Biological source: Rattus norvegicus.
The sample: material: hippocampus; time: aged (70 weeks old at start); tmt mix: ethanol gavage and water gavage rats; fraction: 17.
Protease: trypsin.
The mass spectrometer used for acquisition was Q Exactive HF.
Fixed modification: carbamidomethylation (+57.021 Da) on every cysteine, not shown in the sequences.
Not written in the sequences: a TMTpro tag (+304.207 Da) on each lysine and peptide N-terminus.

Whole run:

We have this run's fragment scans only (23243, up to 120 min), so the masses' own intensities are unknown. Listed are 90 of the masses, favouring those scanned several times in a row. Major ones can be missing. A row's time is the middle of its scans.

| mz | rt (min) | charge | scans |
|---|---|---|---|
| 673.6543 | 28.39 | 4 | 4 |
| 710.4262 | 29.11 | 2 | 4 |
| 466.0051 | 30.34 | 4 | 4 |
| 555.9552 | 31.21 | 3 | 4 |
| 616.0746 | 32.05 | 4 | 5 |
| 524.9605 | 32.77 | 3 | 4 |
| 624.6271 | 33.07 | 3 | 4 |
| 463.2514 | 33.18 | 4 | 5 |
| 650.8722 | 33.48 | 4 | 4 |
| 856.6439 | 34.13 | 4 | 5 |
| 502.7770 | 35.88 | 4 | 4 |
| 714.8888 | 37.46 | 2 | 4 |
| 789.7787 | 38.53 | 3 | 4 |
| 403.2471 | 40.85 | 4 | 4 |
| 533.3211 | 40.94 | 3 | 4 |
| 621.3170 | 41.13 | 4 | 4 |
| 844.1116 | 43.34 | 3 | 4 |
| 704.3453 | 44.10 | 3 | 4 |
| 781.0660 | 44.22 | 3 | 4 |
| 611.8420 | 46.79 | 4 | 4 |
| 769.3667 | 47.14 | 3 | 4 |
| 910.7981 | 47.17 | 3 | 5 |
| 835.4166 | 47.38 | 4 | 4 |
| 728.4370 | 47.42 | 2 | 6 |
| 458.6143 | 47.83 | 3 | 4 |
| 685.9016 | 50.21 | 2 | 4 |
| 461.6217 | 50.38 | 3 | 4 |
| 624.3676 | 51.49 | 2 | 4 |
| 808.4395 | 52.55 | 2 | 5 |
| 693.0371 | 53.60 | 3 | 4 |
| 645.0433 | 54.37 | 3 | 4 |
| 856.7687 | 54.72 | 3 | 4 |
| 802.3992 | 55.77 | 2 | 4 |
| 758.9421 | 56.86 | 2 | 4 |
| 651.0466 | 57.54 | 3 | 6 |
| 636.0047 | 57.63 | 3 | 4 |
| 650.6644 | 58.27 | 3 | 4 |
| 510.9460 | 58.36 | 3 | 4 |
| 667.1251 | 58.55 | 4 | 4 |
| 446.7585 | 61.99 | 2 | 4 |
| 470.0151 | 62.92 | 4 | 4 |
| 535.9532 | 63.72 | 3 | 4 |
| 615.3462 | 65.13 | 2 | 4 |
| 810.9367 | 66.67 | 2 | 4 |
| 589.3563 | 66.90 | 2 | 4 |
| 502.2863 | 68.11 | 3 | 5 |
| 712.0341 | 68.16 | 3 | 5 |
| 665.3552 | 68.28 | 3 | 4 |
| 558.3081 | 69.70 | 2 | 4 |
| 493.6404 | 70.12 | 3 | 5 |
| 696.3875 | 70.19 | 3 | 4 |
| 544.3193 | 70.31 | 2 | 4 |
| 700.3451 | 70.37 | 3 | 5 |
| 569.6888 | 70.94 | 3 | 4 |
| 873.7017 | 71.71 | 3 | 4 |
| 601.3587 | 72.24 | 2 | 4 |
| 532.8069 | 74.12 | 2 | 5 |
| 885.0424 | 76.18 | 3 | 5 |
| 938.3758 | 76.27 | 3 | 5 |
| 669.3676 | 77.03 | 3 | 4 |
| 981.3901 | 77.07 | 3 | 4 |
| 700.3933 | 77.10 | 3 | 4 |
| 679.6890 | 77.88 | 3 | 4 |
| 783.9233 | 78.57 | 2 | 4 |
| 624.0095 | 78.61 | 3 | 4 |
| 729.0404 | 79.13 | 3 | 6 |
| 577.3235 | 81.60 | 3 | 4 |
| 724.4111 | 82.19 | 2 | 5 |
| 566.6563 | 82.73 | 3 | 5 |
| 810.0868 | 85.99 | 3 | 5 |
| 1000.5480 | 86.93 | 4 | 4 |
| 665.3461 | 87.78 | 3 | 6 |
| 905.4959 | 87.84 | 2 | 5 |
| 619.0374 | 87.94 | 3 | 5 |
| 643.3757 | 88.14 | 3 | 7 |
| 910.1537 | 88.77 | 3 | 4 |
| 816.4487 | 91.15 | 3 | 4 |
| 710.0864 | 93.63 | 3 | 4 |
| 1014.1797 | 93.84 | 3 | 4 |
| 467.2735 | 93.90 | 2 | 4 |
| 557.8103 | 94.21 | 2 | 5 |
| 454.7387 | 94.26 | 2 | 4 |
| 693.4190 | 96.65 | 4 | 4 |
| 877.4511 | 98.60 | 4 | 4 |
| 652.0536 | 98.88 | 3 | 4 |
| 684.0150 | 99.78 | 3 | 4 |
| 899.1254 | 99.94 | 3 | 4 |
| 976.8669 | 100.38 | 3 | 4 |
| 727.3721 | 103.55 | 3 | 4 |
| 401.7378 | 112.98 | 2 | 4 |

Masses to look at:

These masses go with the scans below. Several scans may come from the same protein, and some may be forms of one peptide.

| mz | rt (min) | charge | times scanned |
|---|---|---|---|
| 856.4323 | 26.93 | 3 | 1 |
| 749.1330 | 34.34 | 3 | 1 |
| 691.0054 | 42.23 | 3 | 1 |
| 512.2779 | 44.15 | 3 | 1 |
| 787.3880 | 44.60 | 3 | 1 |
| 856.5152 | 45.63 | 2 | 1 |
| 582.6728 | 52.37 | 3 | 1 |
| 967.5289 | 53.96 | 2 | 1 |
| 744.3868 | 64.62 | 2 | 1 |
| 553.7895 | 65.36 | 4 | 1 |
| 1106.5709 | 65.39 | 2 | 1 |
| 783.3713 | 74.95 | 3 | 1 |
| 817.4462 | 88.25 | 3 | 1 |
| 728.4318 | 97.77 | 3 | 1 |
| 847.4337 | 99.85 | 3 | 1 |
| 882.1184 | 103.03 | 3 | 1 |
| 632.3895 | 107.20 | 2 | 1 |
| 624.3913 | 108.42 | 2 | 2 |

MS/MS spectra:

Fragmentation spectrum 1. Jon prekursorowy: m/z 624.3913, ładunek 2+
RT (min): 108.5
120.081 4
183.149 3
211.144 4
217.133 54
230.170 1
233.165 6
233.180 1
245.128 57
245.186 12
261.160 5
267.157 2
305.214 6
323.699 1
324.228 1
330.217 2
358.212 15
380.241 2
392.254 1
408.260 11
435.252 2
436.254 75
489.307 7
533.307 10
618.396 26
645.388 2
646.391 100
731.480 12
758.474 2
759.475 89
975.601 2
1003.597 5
Proposed peptide: MPIIPFLL (very strong, 99%)
Fragment assignments: 245.186 is y2; 392.254 is y3; 489.307 is y4; 436.254 is b1; 533.307 is b2; 646.391 is b3; 759.475 is b4; 1003.597 is b6; 408.260 is a1; 618.396 is a3; 731.480 is a4; 975.601 is a6; 183.149 is internal PI-CO; 211.144 is internal PI; 217.133 is internal PF-CO; 233.165 is internal FL-CO; 245.128 is internal PF; 261.160 is internal FL; 324.228 is internal PII; 358.212 is internal IPF; 120.081 is imm(F); 305.214 is whole tag

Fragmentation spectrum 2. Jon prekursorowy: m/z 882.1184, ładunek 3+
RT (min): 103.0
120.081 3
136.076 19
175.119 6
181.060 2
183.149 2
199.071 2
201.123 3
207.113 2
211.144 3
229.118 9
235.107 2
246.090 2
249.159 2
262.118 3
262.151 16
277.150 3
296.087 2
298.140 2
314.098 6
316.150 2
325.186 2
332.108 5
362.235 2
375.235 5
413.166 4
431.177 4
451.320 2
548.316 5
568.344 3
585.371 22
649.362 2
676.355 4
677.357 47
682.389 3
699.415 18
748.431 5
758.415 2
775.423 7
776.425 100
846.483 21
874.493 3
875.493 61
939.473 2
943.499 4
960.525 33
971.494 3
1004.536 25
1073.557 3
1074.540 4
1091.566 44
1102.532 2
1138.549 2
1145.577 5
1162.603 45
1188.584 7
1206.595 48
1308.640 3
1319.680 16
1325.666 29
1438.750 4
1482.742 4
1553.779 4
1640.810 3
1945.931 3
Proposed peptide: GWEVVESDLYAMNFNPLISR (very strong, 99%)
Fragment assignments: 175.119 is y1; 262.151 is y2; 375.235 is y3; 585.371 is y5; 699.415 is y6; 846.483 is y7; 960.525 is y8; 1162.603 is y10; 1325.666 is y11; 1438.750 is y12; 1640.810 is y14; 362.235 is b1; 548.316 is b2; 677.357 is b3; 776.425 is b4; 875.493 is b5; 1004.536 is b6; 1091.566 is b7; 1206.595 is b8; 1319.680 is b9; 1482.742 is b10; 1553.779 is b11; 1945.931 is b14; 568.344 is y5-NH3; 682.389 is y6-NH3; 943.499 is y8-NH3; 1074.540 is y9-NH3; 1145.577 is y10-NH3; 1308.640 is y11-NH3; 758.415 is b4-H2O; 1073.557 is b7-H2O; 1188.584 is b8-H2O; 649.362 is a3; 748.431 is a4; 183.149 is internal PL-CO; 201.123 is internal IS; 207.113 is internal YA-CO; 211.144 is internal PL; 229.118 is internal EV; 235.107 is internal YA; 246.090 is internal MN; 262.118 is internal NF; 298.140 is internal VES-H2O; 314.098 is internal ESD-H2O; 316.150 is internal VES; 325.186 is internal NPL; 332.108 is internal ESD; 431.177 is internal VESD; 120.081 is imm(F); 136.076 is imm(Y)

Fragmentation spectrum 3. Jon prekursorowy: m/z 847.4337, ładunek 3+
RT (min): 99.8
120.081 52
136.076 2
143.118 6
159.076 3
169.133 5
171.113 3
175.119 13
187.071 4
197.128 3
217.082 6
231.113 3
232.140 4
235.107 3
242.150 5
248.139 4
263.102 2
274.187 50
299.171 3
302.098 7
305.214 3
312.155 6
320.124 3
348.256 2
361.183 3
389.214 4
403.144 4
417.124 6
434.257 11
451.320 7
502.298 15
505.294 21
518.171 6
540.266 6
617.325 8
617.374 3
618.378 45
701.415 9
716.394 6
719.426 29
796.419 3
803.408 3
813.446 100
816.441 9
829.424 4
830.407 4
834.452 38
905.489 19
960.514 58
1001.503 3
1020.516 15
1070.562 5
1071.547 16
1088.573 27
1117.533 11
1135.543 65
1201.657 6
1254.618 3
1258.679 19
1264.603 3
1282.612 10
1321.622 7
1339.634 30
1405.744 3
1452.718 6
Proposed peptide: EALTDADDFGLQFPVDLDVR (very strong, 99%)
Fragment assignments: 175.119 is y1; 274.187 is y2; 389.214 is y3; 502.298 is y4; 617.325 is y5; 716.394 is y6; 813.446 is y7; 960.514 is y8; 1088.573 is y9; 1201.657 is y10; 1258.679 is y11; 1405.744 is y12; 434.257 is b1; 505.294 is b2; 618.378 is b3; 719.426 is b4; 834.452 is b5; 905.489 is b6; 1020.516 is b7; 1135.543 is b8; 1282.612 is b9; 1339.634 is b10; 1452.718 is b11; 796.419 is y7-NH3; 1070.562 is y9-H2O; 1071.547 is y9-NH3; 701.415 is b4-H2O; 816.441 is b5-H2O; 1117.533 is b8-H2O; 1264.603 is b9-H2O; 1321.622 is b10-H2O; 1254.618 is a9; 143.118 is internal GL-CO; 159.076 is internal DA-CO; 169.133 is internal PV-CO; 171.113 is internal GL; 187.071 is internal DA; 197.128 is internal PV; 217.082 is internal TD; 235.107 is internal DF-CO; 242.150 is internal LQ; 263.102 is internal DF; 299.171 is internal GLQ; 302.098 is internal DAD; 312.155 is internal PVD; 320.124 is internal DFG; 403.144 is internal TDAD; 417.124 is internal DADD; 540.266 is internal PVDLD; 120.081 is imm(F); 305.214 is whole tag

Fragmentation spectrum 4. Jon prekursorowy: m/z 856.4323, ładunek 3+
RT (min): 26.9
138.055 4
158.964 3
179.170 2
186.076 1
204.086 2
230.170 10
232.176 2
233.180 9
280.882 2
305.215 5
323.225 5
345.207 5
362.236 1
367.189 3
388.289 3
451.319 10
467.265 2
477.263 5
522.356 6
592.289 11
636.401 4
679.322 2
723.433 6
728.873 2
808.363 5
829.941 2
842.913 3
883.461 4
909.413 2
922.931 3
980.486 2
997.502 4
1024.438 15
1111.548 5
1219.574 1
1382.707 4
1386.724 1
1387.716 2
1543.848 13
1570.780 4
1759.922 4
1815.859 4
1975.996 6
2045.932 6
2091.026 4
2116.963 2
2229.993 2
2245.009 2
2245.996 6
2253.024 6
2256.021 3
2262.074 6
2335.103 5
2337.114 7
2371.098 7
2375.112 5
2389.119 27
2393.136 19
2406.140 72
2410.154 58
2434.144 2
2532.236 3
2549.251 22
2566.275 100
Proposed peptide: GDDSETDKNNCSNAK (very strong, 99%)
Fragment assignments: 451.319 is y1; 522.356 is y2; 636.401 is y3; 723.433 is y4; 883.461 is y5; 997.502 is y6; 1111.548 is y7; 1543.848 is y8; 829.941 is y9^2; 1759.922 is y10; 1975.996 is y12; 2091.026 is y13; 362.236 is b1; 477.263 is b2; 592.289 is b3; 679.322 is b4; 808.363 is b5; 909.413 is b6; 1024.438 is b7; 728.873 is b8^2; 1570.780 is b9; 842.913 is b10^2; 922.931 is b11^2; 2045.932 is b13; 2116.963 is b14; 980.486 is y6-NH3; 305.215 is whole tag

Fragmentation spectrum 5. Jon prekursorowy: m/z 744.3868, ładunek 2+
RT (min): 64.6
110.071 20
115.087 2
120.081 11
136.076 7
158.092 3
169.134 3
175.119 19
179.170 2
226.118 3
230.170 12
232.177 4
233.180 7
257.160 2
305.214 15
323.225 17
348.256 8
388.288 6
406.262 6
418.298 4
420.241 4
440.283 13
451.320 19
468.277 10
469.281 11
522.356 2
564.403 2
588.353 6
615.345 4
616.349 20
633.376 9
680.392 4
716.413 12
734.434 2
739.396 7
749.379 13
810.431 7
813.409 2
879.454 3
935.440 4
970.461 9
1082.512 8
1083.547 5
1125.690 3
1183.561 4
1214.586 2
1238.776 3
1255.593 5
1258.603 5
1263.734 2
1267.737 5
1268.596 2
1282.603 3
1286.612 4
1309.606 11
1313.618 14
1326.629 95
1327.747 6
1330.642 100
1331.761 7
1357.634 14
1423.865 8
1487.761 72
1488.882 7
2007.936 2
Proposed peptide: TFGEACLMVR (strong, 90%)
Fragment assignments: 175.119 is y1; 749.379 is y6; 935.440 is y8; 1082.512 is y9; 406.262 is b1; 739.396 is b4; 810.431 is b5; 970.461 is b6; 1083.547 is b7; 1214.586 is b8; 158.092 is y1-NH3; 257.160 is y2-NH3; 1487.761 is precursor; 120.081 is imm(F); 305.214 is whole tag

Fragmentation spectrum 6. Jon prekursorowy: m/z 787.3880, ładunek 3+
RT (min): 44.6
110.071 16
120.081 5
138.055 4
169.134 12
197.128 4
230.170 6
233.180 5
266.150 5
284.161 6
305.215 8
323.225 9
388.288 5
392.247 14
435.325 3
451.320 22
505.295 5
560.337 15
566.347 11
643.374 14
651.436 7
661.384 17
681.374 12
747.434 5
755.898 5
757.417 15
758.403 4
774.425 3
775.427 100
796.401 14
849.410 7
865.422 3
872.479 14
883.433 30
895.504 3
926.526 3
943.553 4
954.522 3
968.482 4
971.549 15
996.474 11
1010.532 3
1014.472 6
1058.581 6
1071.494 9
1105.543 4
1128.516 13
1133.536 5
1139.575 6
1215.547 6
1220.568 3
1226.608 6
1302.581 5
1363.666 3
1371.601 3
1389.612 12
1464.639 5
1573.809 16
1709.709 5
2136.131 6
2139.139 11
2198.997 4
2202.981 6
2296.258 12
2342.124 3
Proposed peptide: SPATNPVSSSGGMSDDDK (very strong, 99%)
Fragment assignments: 451.320 is y1; 566.347 is y2; 681.374 is y3; 796.401 is y4; 883.433 is y5; 1014.472 is y6; 1071.494 is y7; 1128.516 is y8; 1215.547 is y9; 1302.581 is y10; 1389.612 is y11; 392.247 is b1; 560.337 is b3; 661.384 is b4; 775.427 is b5; 872.479 is b6; 971.549 is b7; 1058.581 is b8; 865.422 is y5-H2O; 1371.601 is y11-H2O; 643.374 is b4-H2O; 757.417 is b5-H2O; 758.403 is b5-NH3; 954.522 is b7-NH3; 747.434 is a5; 943.553 is a7; 169.134 is internal PV-CO; 197.128 is internal PV; 266.150 is internal PVS-H2O; 284.161 is internal PVS; 305.215 is whole tag

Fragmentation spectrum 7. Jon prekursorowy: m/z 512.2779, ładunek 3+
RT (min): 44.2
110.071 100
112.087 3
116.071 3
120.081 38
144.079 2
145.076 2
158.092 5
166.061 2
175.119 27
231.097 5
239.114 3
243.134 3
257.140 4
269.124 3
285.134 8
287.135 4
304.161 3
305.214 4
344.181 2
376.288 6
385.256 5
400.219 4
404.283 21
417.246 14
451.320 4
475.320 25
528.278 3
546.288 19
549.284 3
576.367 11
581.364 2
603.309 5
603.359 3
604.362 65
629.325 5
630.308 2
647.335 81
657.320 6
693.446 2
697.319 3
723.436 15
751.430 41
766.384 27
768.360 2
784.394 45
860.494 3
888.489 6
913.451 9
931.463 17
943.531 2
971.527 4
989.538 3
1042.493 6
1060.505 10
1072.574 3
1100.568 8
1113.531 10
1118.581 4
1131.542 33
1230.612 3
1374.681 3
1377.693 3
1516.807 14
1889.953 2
Proposed peptide: VAEFHTELER (very strong, 99%)
Fragment assignments: 175.119 is y1; 304.161 is y2; 417.246 is y3; 546.288 is y4; 647.335 is y5; 784.394 is y6; 931.463 is y7; 1060.505 is y8; 1131.542 is y9; 404.283 is b1; 475.320 is b2; 604.362 is b3; 751.430 is b4; 888.489 is b5; 989.538 is b6; 1118.581 is b7; 158.092 is y1-NH3; 287.135 is y2-NH3; 400.219 is y3-NH3; 528.278 is y4-H2O; 629.325 is y5-H2O; 630.308 is y5-NH3; 766.384 is y6-H2O; 913.451 is y7-H2O; 1042.493 is y8-H2O; 1113.531 is y9-H2O; 971.527 is b6-H2O; 1100.568 is b7-H2O; 376.288 is a1; 576.367 is a3; 723.436 is a4; 860.494 is a5; 231.097 is internal TE; 239.114 is internal HT; 243.134 is internal EL; 257.140 is internal FH-CO; 285.134 is internal FH; 344.181 is internal TEL; 110.071 is imm(H); 112.087 is imm(R-NH3); 120.081 is imm(F); 305.214 is whole tag

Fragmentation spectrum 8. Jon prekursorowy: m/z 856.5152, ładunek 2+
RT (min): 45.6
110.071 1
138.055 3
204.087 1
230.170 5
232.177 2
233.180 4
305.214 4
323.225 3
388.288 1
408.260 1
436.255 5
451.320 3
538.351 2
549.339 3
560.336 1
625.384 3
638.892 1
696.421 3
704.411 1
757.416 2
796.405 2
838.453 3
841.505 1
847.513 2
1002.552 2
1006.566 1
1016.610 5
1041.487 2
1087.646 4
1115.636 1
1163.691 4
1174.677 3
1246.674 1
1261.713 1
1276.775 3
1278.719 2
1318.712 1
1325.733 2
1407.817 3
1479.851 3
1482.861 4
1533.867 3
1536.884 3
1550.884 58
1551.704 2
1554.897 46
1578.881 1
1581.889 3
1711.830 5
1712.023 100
Proposed peptide: unassigned

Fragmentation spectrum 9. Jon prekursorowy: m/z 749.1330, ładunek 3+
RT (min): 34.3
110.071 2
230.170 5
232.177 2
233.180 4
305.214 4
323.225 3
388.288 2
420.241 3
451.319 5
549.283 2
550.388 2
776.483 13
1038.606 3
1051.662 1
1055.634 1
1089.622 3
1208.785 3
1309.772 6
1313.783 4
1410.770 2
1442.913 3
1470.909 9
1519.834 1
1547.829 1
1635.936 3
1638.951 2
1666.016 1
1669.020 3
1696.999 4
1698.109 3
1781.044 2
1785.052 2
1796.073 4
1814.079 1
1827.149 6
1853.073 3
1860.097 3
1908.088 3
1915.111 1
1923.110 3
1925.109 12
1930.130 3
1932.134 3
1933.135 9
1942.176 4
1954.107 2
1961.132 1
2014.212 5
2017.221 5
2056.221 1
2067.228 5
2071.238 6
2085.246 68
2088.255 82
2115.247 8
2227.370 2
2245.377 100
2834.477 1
Proposed peptide: EDGKKVFLLAGR (moderate, 75%); alternatively another sequence or form (very weak, 25%)
Fragment assignments: 549.283 is b2; 1038.606 is b4; 1470.909 is b5; 776.483 is b6-H2O^2; 1442.913 is a5; 2245.377 is precursor; 305.214 is whole tag

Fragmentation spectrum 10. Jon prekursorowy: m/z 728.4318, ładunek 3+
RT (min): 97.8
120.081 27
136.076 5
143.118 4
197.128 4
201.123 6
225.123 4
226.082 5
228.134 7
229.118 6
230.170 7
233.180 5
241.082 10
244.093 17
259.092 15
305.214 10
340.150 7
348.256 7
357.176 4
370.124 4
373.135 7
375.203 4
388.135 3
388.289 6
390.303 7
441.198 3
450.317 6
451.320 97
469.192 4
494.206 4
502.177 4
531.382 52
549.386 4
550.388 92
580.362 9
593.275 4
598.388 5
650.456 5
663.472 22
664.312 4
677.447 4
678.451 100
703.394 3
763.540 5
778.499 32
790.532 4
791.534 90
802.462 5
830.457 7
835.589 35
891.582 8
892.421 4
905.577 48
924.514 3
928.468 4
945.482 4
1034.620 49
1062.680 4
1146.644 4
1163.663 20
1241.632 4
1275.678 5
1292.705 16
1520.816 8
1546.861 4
Proposed peptide: IIFLNEEELDIVK (very strong, 99%)
Fragment assignments: 451.320 is y1; 550.388 is y2; 663.472 is y3; 778.499 is y4; 891.582 is y5; 531.382 is b2; 678.451 is b3; 791.534 is b4; 905.577 is b5; 1034.620 is b6; 1163.663 is b7; 1292.705 is b8; 1520.816 is b10; 1146.644 is b7-NH3; 1275.678 is b8-NH3; 390.303 is a1; 650.456 is a3; 763.540 is a4; 201.123 is internal LD-CO; 226.082 is internal NE-H2O; 228.134 is internal LN; 229.118 is internal LD; 241.082 is internal EE-H2O; 244.093 is internal NE; 259.092 is internal EE; 357.176 is internal LNE; 370.124 is internal EEE-H2O; 373.135 is internal NEE; 375.203 is internal FLN; 388.135 is internal EEE; 502.177 is internal NEEE; 120.081 is imm(F); 305.214 is whole tag

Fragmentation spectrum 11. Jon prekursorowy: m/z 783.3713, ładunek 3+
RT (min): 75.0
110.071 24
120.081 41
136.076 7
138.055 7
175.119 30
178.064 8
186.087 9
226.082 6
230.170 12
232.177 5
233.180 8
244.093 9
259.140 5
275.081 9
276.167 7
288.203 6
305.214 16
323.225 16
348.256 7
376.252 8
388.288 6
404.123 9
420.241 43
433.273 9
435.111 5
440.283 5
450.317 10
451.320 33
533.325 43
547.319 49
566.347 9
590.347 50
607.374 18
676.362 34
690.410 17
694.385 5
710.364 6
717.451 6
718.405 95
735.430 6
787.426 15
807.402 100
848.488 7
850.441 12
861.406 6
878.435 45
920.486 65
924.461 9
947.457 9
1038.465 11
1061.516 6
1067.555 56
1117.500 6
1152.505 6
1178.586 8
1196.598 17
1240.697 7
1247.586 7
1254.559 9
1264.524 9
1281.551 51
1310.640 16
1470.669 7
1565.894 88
Proposed peptide: DIGQCCNEFIMEGTLTR (very strong, 99%)
Fragment assignments: 175.119 is y1; 276.167 is y2; 547.319 is y5; 676.362 is y6; 807.402 is y7; 920.486 is y8; 1067.555 is y9; 1196.598 is y10; 1310.640 is y11; 1470.669 is y12; 420.241 is b1; 533.325 is b2; 590.347 is b3; 718.405 is b4; 878.435 is b5; 1038.465 is b6; 1152.505 is b7; 1281.551 is b8; 259.140 is y2-NH3; 1178.586 is y10-H2O; 861.406 is b5-NH3; 1264.524 is b8-NH3; 690.410 is a4; 850.441 is a5; 186.087 is internal GQ; 226.082 is internal NE-H2O; 244.093 is internal NE; 275.081 is internal CN; 404.123 is internal CNE; 435.111 is internal CCN; 120.081 is imm(F); 305.214 is whole tag

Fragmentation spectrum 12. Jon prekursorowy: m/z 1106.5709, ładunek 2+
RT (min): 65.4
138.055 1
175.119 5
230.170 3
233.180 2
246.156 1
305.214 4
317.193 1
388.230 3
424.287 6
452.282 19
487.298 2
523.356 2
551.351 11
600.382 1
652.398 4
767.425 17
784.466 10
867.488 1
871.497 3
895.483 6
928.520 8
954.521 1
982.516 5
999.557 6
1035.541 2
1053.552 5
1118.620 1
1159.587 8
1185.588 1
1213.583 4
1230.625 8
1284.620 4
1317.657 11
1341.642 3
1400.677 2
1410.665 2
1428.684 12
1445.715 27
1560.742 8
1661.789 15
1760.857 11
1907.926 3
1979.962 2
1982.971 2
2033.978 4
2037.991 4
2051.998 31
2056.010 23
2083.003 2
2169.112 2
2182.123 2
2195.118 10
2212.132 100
Proposed peptide: FVTDQSACAGSPSLVAAAR (very strong, 99%)
Fragment assignments: 175.119 is y1; 246.156 is y2; 317.193 is y3; 388.230 is y4; 487.298 is y5; 600.382 is y6; 784.466 is y8; 871.497 is y9; 928.520 is y10; 999.557 is y11; 1159.587 is y12; 1230.625 is y13; 1317.657 is y14; 1445.715 is y15; 1560.742 is y16; 1661.789 is y17; 1760.857 is y18; 452.282 is b1; 551.351 is b2; 652.398 is b3; 767.425 is b4; 895.483 is b5; 982.516 is b6; 1053.552 is b7; 1213.583 is b8; 1284.620 is b9; 1341.642 is b10; 1428.684 is b11; 1035.541 is b7-H2O; 1410.665 is b11-H2O; 424.287 is a1; 523.356 is a2; 867.488 is a5; 954.521 is a6; 1185.588 is a8; 1400.677 is a11; 2212.132 is precursor; 305.214 is whole tag

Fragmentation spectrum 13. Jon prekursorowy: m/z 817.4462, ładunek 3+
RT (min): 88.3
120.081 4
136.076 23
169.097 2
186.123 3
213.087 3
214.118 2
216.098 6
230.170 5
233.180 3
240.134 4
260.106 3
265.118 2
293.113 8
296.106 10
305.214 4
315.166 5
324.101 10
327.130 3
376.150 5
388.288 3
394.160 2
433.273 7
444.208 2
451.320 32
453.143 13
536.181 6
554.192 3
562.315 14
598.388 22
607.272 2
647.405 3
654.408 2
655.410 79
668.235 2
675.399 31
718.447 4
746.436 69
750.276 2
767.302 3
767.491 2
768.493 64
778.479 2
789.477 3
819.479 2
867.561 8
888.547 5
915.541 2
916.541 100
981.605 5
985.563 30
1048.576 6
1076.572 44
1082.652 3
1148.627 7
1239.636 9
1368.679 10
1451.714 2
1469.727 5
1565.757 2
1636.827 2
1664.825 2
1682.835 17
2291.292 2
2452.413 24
Proposed peptide: QELAAVCYETNVLGFK (very strong, 99%)
Fragment assignments: 451.320 is y1; 598.388 is y2; 655.410 is y3; 768.493 is y4; 867.561 is y5; 981.605 is y6; 1082.652 is y7; 433.273 is b1; 562.315 is b2; 675.399 is b3; 746.436 is b4; 916.541 is b6; 1076.572 is b7; 1239.636 is b8; 1368.679 is b9; 1469.727 is b10; 1682.835 is b12; 1451.714 is b10-H2O; 1565.757 is b11-H2O; 1664.825 is b12-H2O; 647.405 is a3; 718.447 is a4; 888.547 is a6; 1048.576 is a7; 186.123 is internal NV-CO; 214.118 is internal NV; 216.098 is internal TN; 260.106 is internal VC; 265.118 is internal YE-CO; 293.113 is internal YE; 296.106 is internal CY-CO; 315.166 is internal TNV; 324.101 is internal CY; 376.150 is internal YET-H2O; 394.160 is internal YET; 444.208 is internal ETNV; 453.143 is internal CYE; 554.192 is internal CYET; 120.081 is imm(F); 136.076 is imm(Y); 305.214 is whole tag

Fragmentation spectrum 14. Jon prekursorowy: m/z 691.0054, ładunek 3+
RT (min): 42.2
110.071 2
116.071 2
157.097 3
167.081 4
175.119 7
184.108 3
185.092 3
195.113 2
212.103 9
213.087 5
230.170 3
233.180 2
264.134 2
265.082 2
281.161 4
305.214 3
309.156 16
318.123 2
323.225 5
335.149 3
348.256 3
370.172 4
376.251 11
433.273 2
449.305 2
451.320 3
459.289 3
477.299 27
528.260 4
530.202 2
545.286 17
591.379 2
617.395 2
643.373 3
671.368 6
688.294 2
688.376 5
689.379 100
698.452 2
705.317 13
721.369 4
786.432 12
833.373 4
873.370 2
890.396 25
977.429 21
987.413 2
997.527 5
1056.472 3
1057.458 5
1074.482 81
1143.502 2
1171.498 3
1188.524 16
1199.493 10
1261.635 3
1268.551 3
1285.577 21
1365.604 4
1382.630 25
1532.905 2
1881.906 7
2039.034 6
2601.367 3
Proposed peptide: ATPDPPNPSGQCPICR (very strong, 99%)
Fragment assignments: 175.119 is y1; 335.149 is y2; 545.286 is y4; 705.317 is y5; 833.373 is y6; 890.396 is y7; 977.429 is y8; 1074.482 is y9; 1188.524 is y10; 1285.577 is y11; 1382.630 is y12; 376.251 is b1; 477.299 is b2; 689.379 is b4; 786.432 is b5; 997.527 is b7; 318.123 is y2-NH3; 528.260 is y4-NH3; 688.294 is y5-NH3; 873.370 is y7-NH3; 1056.472 is y9-H2O; 1057.458 is y9-NH3; 1171.498 is y10-NH3; 1268.551 is y11-NH3; 1365.604 is y12-NH3; 459.289 is b2-H2O; 671.368 is b4-H2O; 348.256 is a1; 449.305 is a2; 157.097 is internal PS-CO; 167.081 is internal PS-H2O; 184.108 is internal PN-CO; 185.092 is internal PS; 195.113 is internal PP; 212.103 is internal PN; 213.087 is internal PD; 309.156 is internal PPN; 370.172 is internal PSGQ; 530.202 is internal PSGQC; 305.214 is whole tag

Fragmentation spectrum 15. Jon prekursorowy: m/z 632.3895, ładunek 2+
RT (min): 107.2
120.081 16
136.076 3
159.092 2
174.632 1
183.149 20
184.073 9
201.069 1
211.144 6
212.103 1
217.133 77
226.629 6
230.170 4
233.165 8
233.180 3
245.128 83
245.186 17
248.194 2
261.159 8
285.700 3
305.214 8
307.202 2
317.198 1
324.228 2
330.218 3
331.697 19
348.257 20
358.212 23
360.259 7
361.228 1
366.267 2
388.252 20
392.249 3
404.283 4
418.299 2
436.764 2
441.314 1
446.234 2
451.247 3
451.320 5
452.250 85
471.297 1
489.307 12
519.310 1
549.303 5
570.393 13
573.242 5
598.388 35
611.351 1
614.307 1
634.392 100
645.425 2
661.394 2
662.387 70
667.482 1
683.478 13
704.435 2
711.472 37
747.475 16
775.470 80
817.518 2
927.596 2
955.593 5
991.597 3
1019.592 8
Relative to scan 1, this peptide measures about 16.00 Da heavier. Shared peaks include scan 1's y2 and y4. Moved by the same mass: that scan's b1 to 452.250, b2 to 549.303, b3 to 662.387, b4 to 775.470, b6 to 1019.592.
Proposed peptide: M[+15.9949]PIIPFLL (very strong, 99%)
Fragment assignments: 245.186 is y2; 489.307 is y4; 452.250 is b1; 549.303 is b2; 662.387 is b3; 775.470 is b4; 1019.592 is b6; 471.297 is y4-H2O; 598.388 is b3-CH4SO; 711.472 is b4-CH4SO; 955.593 is b6-CH4SO; 634.392 is a3; 747.475 is a4; 991.597 is a6; 183.149 is internal PI-CO; 211.144 is internal PI; 217.133 is internal PF-CO; 233.165 is internal FL-CO; 245.128 is internal PF; 261.159 is internal FL; 324.228 is internal PII; 358.212 is internal IPF; 120.081 is imm(F); 305.214 is whole tag

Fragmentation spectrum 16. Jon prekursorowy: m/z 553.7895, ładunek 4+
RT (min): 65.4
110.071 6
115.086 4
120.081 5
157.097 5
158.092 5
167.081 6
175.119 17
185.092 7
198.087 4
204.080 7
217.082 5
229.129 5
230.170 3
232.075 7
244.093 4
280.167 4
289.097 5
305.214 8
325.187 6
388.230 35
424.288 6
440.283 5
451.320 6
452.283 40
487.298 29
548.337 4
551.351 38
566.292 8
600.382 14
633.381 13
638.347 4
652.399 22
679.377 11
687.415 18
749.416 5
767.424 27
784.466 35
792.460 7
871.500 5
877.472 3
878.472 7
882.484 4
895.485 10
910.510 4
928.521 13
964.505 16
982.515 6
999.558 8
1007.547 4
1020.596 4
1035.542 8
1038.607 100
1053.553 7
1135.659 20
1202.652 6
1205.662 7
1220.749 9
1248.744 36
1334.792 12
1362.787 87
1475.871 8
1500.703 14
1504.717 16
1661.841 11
Same neutral mass as scan 12, at another charge and at about the same time. The peaks in common include that scan's y1, y4, y5, y6, y8, y9, y10 and y11.
Proposed peptide: FVTDQSACAGSPSLVAAAR (very strong, 99%)
Fragment assignments: 175.119 is y1; 388.230 is y4; 487.298 is y5; 600.382 is y6; 687.415 is y7; 784.466 is y8; 871.500 is y9; 928.521 is y10; 999.558 is y11; 452.283 is b1; 551.351 is b2; 652.399 is b3; 767.424 is b4; 895.485 is b5; 982.515 is b6; 1053.553 is b7; 158.092 is y1-NH3; 229.129 is y2-NH3; 910.510 is y10-H2O; 749.416 is b4-H2O; 877.472 is b5-H2O; 964.505 is b6-H2O; 1035.542 is b7-H2O; 424.288 is a1; 157.097 is internal SP-CO; 167.081 is internal SP-H2O; 185.092 is internal SP; 204.080 is internal AC-CO; 217.082 is internal TD; 232.075 is internal AC; 244.093 is internal DQ; 289.097 is internal CAG; 120.081 is imm(F); 305.214 is whole tag

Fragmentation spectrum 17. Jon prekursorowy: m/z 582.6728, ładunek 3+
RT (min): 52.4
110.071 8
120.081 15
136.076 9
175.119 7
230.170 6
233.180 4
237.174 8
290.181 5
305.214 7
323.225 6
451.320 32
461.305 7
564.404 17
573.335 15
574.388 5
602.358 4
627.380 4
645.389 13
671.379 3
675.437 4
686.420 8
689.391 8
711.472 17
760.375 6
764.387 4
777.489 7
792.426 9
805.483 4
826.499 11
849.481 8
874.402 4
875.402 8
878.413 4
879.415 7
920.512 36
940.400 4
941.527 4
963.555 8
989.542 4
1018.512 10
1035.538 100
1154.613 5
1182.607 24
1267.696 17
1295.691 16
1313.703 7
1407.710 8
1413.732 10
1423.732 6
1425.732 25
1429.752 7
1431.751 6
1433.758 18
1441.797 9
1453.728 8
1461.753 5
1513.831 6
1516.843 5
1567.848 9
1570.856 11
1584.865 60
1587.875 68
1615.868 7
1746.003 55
Proposed peptide: RGTSVDDFLK (very strong, 99%)
Fragment assignments: 451.320 is y1; 564.404 is y2; 711.472 is y3; 826.499 is y4; 941.527 is y5; 805.483 is b5; 920.512 is b6; 1035.538 is b7; 1182.607 is b8; 1295.691 is b9; 1267.696 is y9-H2O; 602.358 is b3-NH3; 689.391 is b4-NH3; 1018.512 is b7-NH3; 777.489 is a5; 1154.613 is a8; 1746.003 is precursor; 120.081 is imm(F); 305.214 is whole tag

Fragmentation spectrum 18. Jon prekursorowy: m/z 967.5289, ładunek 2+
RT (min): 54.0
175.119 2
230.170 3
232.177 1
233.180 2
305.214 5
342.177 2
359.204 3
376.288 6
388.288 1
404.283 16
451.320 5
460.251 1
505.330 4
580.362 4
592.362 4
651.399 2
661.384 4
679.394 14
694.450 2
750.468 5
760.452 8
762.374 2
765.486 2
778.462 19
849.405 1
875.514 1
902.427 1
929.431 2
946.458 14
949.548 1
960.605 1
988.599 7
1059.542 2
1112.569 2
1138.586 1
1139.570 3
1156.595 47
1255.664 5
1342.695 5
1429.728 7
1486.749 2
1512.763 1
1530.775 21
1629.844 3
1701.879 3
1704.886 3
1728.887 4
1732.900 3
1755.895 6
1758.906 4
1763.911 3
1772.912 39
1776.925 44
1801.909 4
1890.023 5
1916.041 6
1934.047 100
Proposed peptide: VTSSVPLPSGGTSTPSR (very strong, 99%)
Fragment assignments: 175.119 is y1; 359.204 is y3; 460.251 is y4; 762.374 is y8; 849.405 is y9; 946.458 is y10; 1059.542 is y11; 1156.595 is y12; 1255.664 is y13; 1342.695 is y14; 1429.728 is y15; 1530.775 is y16; 404.283 is b1; 505.330 is b2; 592.362 is b3; 679.394 is b4; 778.462 is b5; 875.514 is b6; 988.599 is b7; 342.177 is y3-NH3; 929.431 is y10-NH3; 1138.586 is y12-H2O; 1139.570 is y12-NH3; 1512.763 is y16-H2O; 661.384 is b4-H2O; 760.452 is b5-H2O; 376.288 is a1; 651.399 is a4; 750.468 is a5; 960.605 is a7; 1934.047 is precursor; 305.214 is whole tag

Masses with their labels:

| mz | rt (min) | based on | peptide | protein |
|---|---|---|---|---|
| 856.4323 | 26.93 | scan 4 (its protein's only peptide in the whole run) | GDDSETDKNNCSNAK | Kcna4 (rests on one peptide) |
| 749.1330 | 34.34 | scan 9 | EDGKKVFLLAGR (uncertain) | Tub, if the peptide is right |
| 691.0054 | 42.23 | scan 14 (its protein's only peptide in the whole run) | ATPDPPNPSGQCPICR | Mrps18a (rests on one peptide) |
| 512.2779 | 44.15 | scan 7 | VAEFHTELER | Psmd8 |
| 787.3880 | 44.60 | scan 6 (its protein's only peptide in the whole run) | SPATNPVSSSGGMSDDDK | Cog2 (rests on one peptide) |
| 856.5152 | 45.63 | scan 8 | unassigned | - |
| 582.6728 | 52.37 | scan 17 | RGTSVDDFLK | Rimbp2 |
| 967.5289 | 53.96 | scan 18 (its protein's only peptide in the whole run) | VTSSVPLPSGGTSTPSR | Snx17 (rests on one peptide) |
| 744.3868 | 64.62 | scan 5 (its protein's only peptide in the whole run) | TFGEACLMVR | Dap3 (rests on one peptide) |
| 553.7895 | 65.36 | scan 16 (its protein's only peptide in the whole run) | FVTDQSACAGSPSLVAAAR | Plppr2 (rests on one peptide) |
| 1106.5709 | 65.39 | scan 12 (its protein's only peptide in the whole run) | FVTDQSACAGSPSLVAAAR | Plppr2 (rests on one peptide) |
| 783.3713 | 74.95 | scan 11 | DIGQCCNEFIMEGTLTR | Sos1 |
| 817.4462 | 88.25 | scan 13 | QELAAVCYETNVLGFK | Tub |
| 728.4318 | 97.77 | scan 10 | IIFLNEEELDIVK | Rimbp2 |
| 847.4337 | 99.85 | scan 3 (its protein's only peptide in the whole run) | EALTDADDFGLQFPVDLDVR | Plscr3 (rests on one peptide) |
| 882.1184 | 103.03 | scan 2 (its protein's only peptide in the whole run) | GWEVVESDLYAMNFNPLISR | Nqo1 (rests on one peptide) |
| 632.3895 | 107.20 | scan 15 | M[+15.9949]PIIPFLL | Tecr |
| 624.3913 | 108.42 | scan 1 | MPIIPFLL | Tecr |

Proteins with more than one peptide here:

- Scans 10 and 17: 2 peptides of RIMS-binding protein 2 (Rimbp2, Q9JIR1). These scans cover residues 418-430 and 715-724 of its 1049 residues.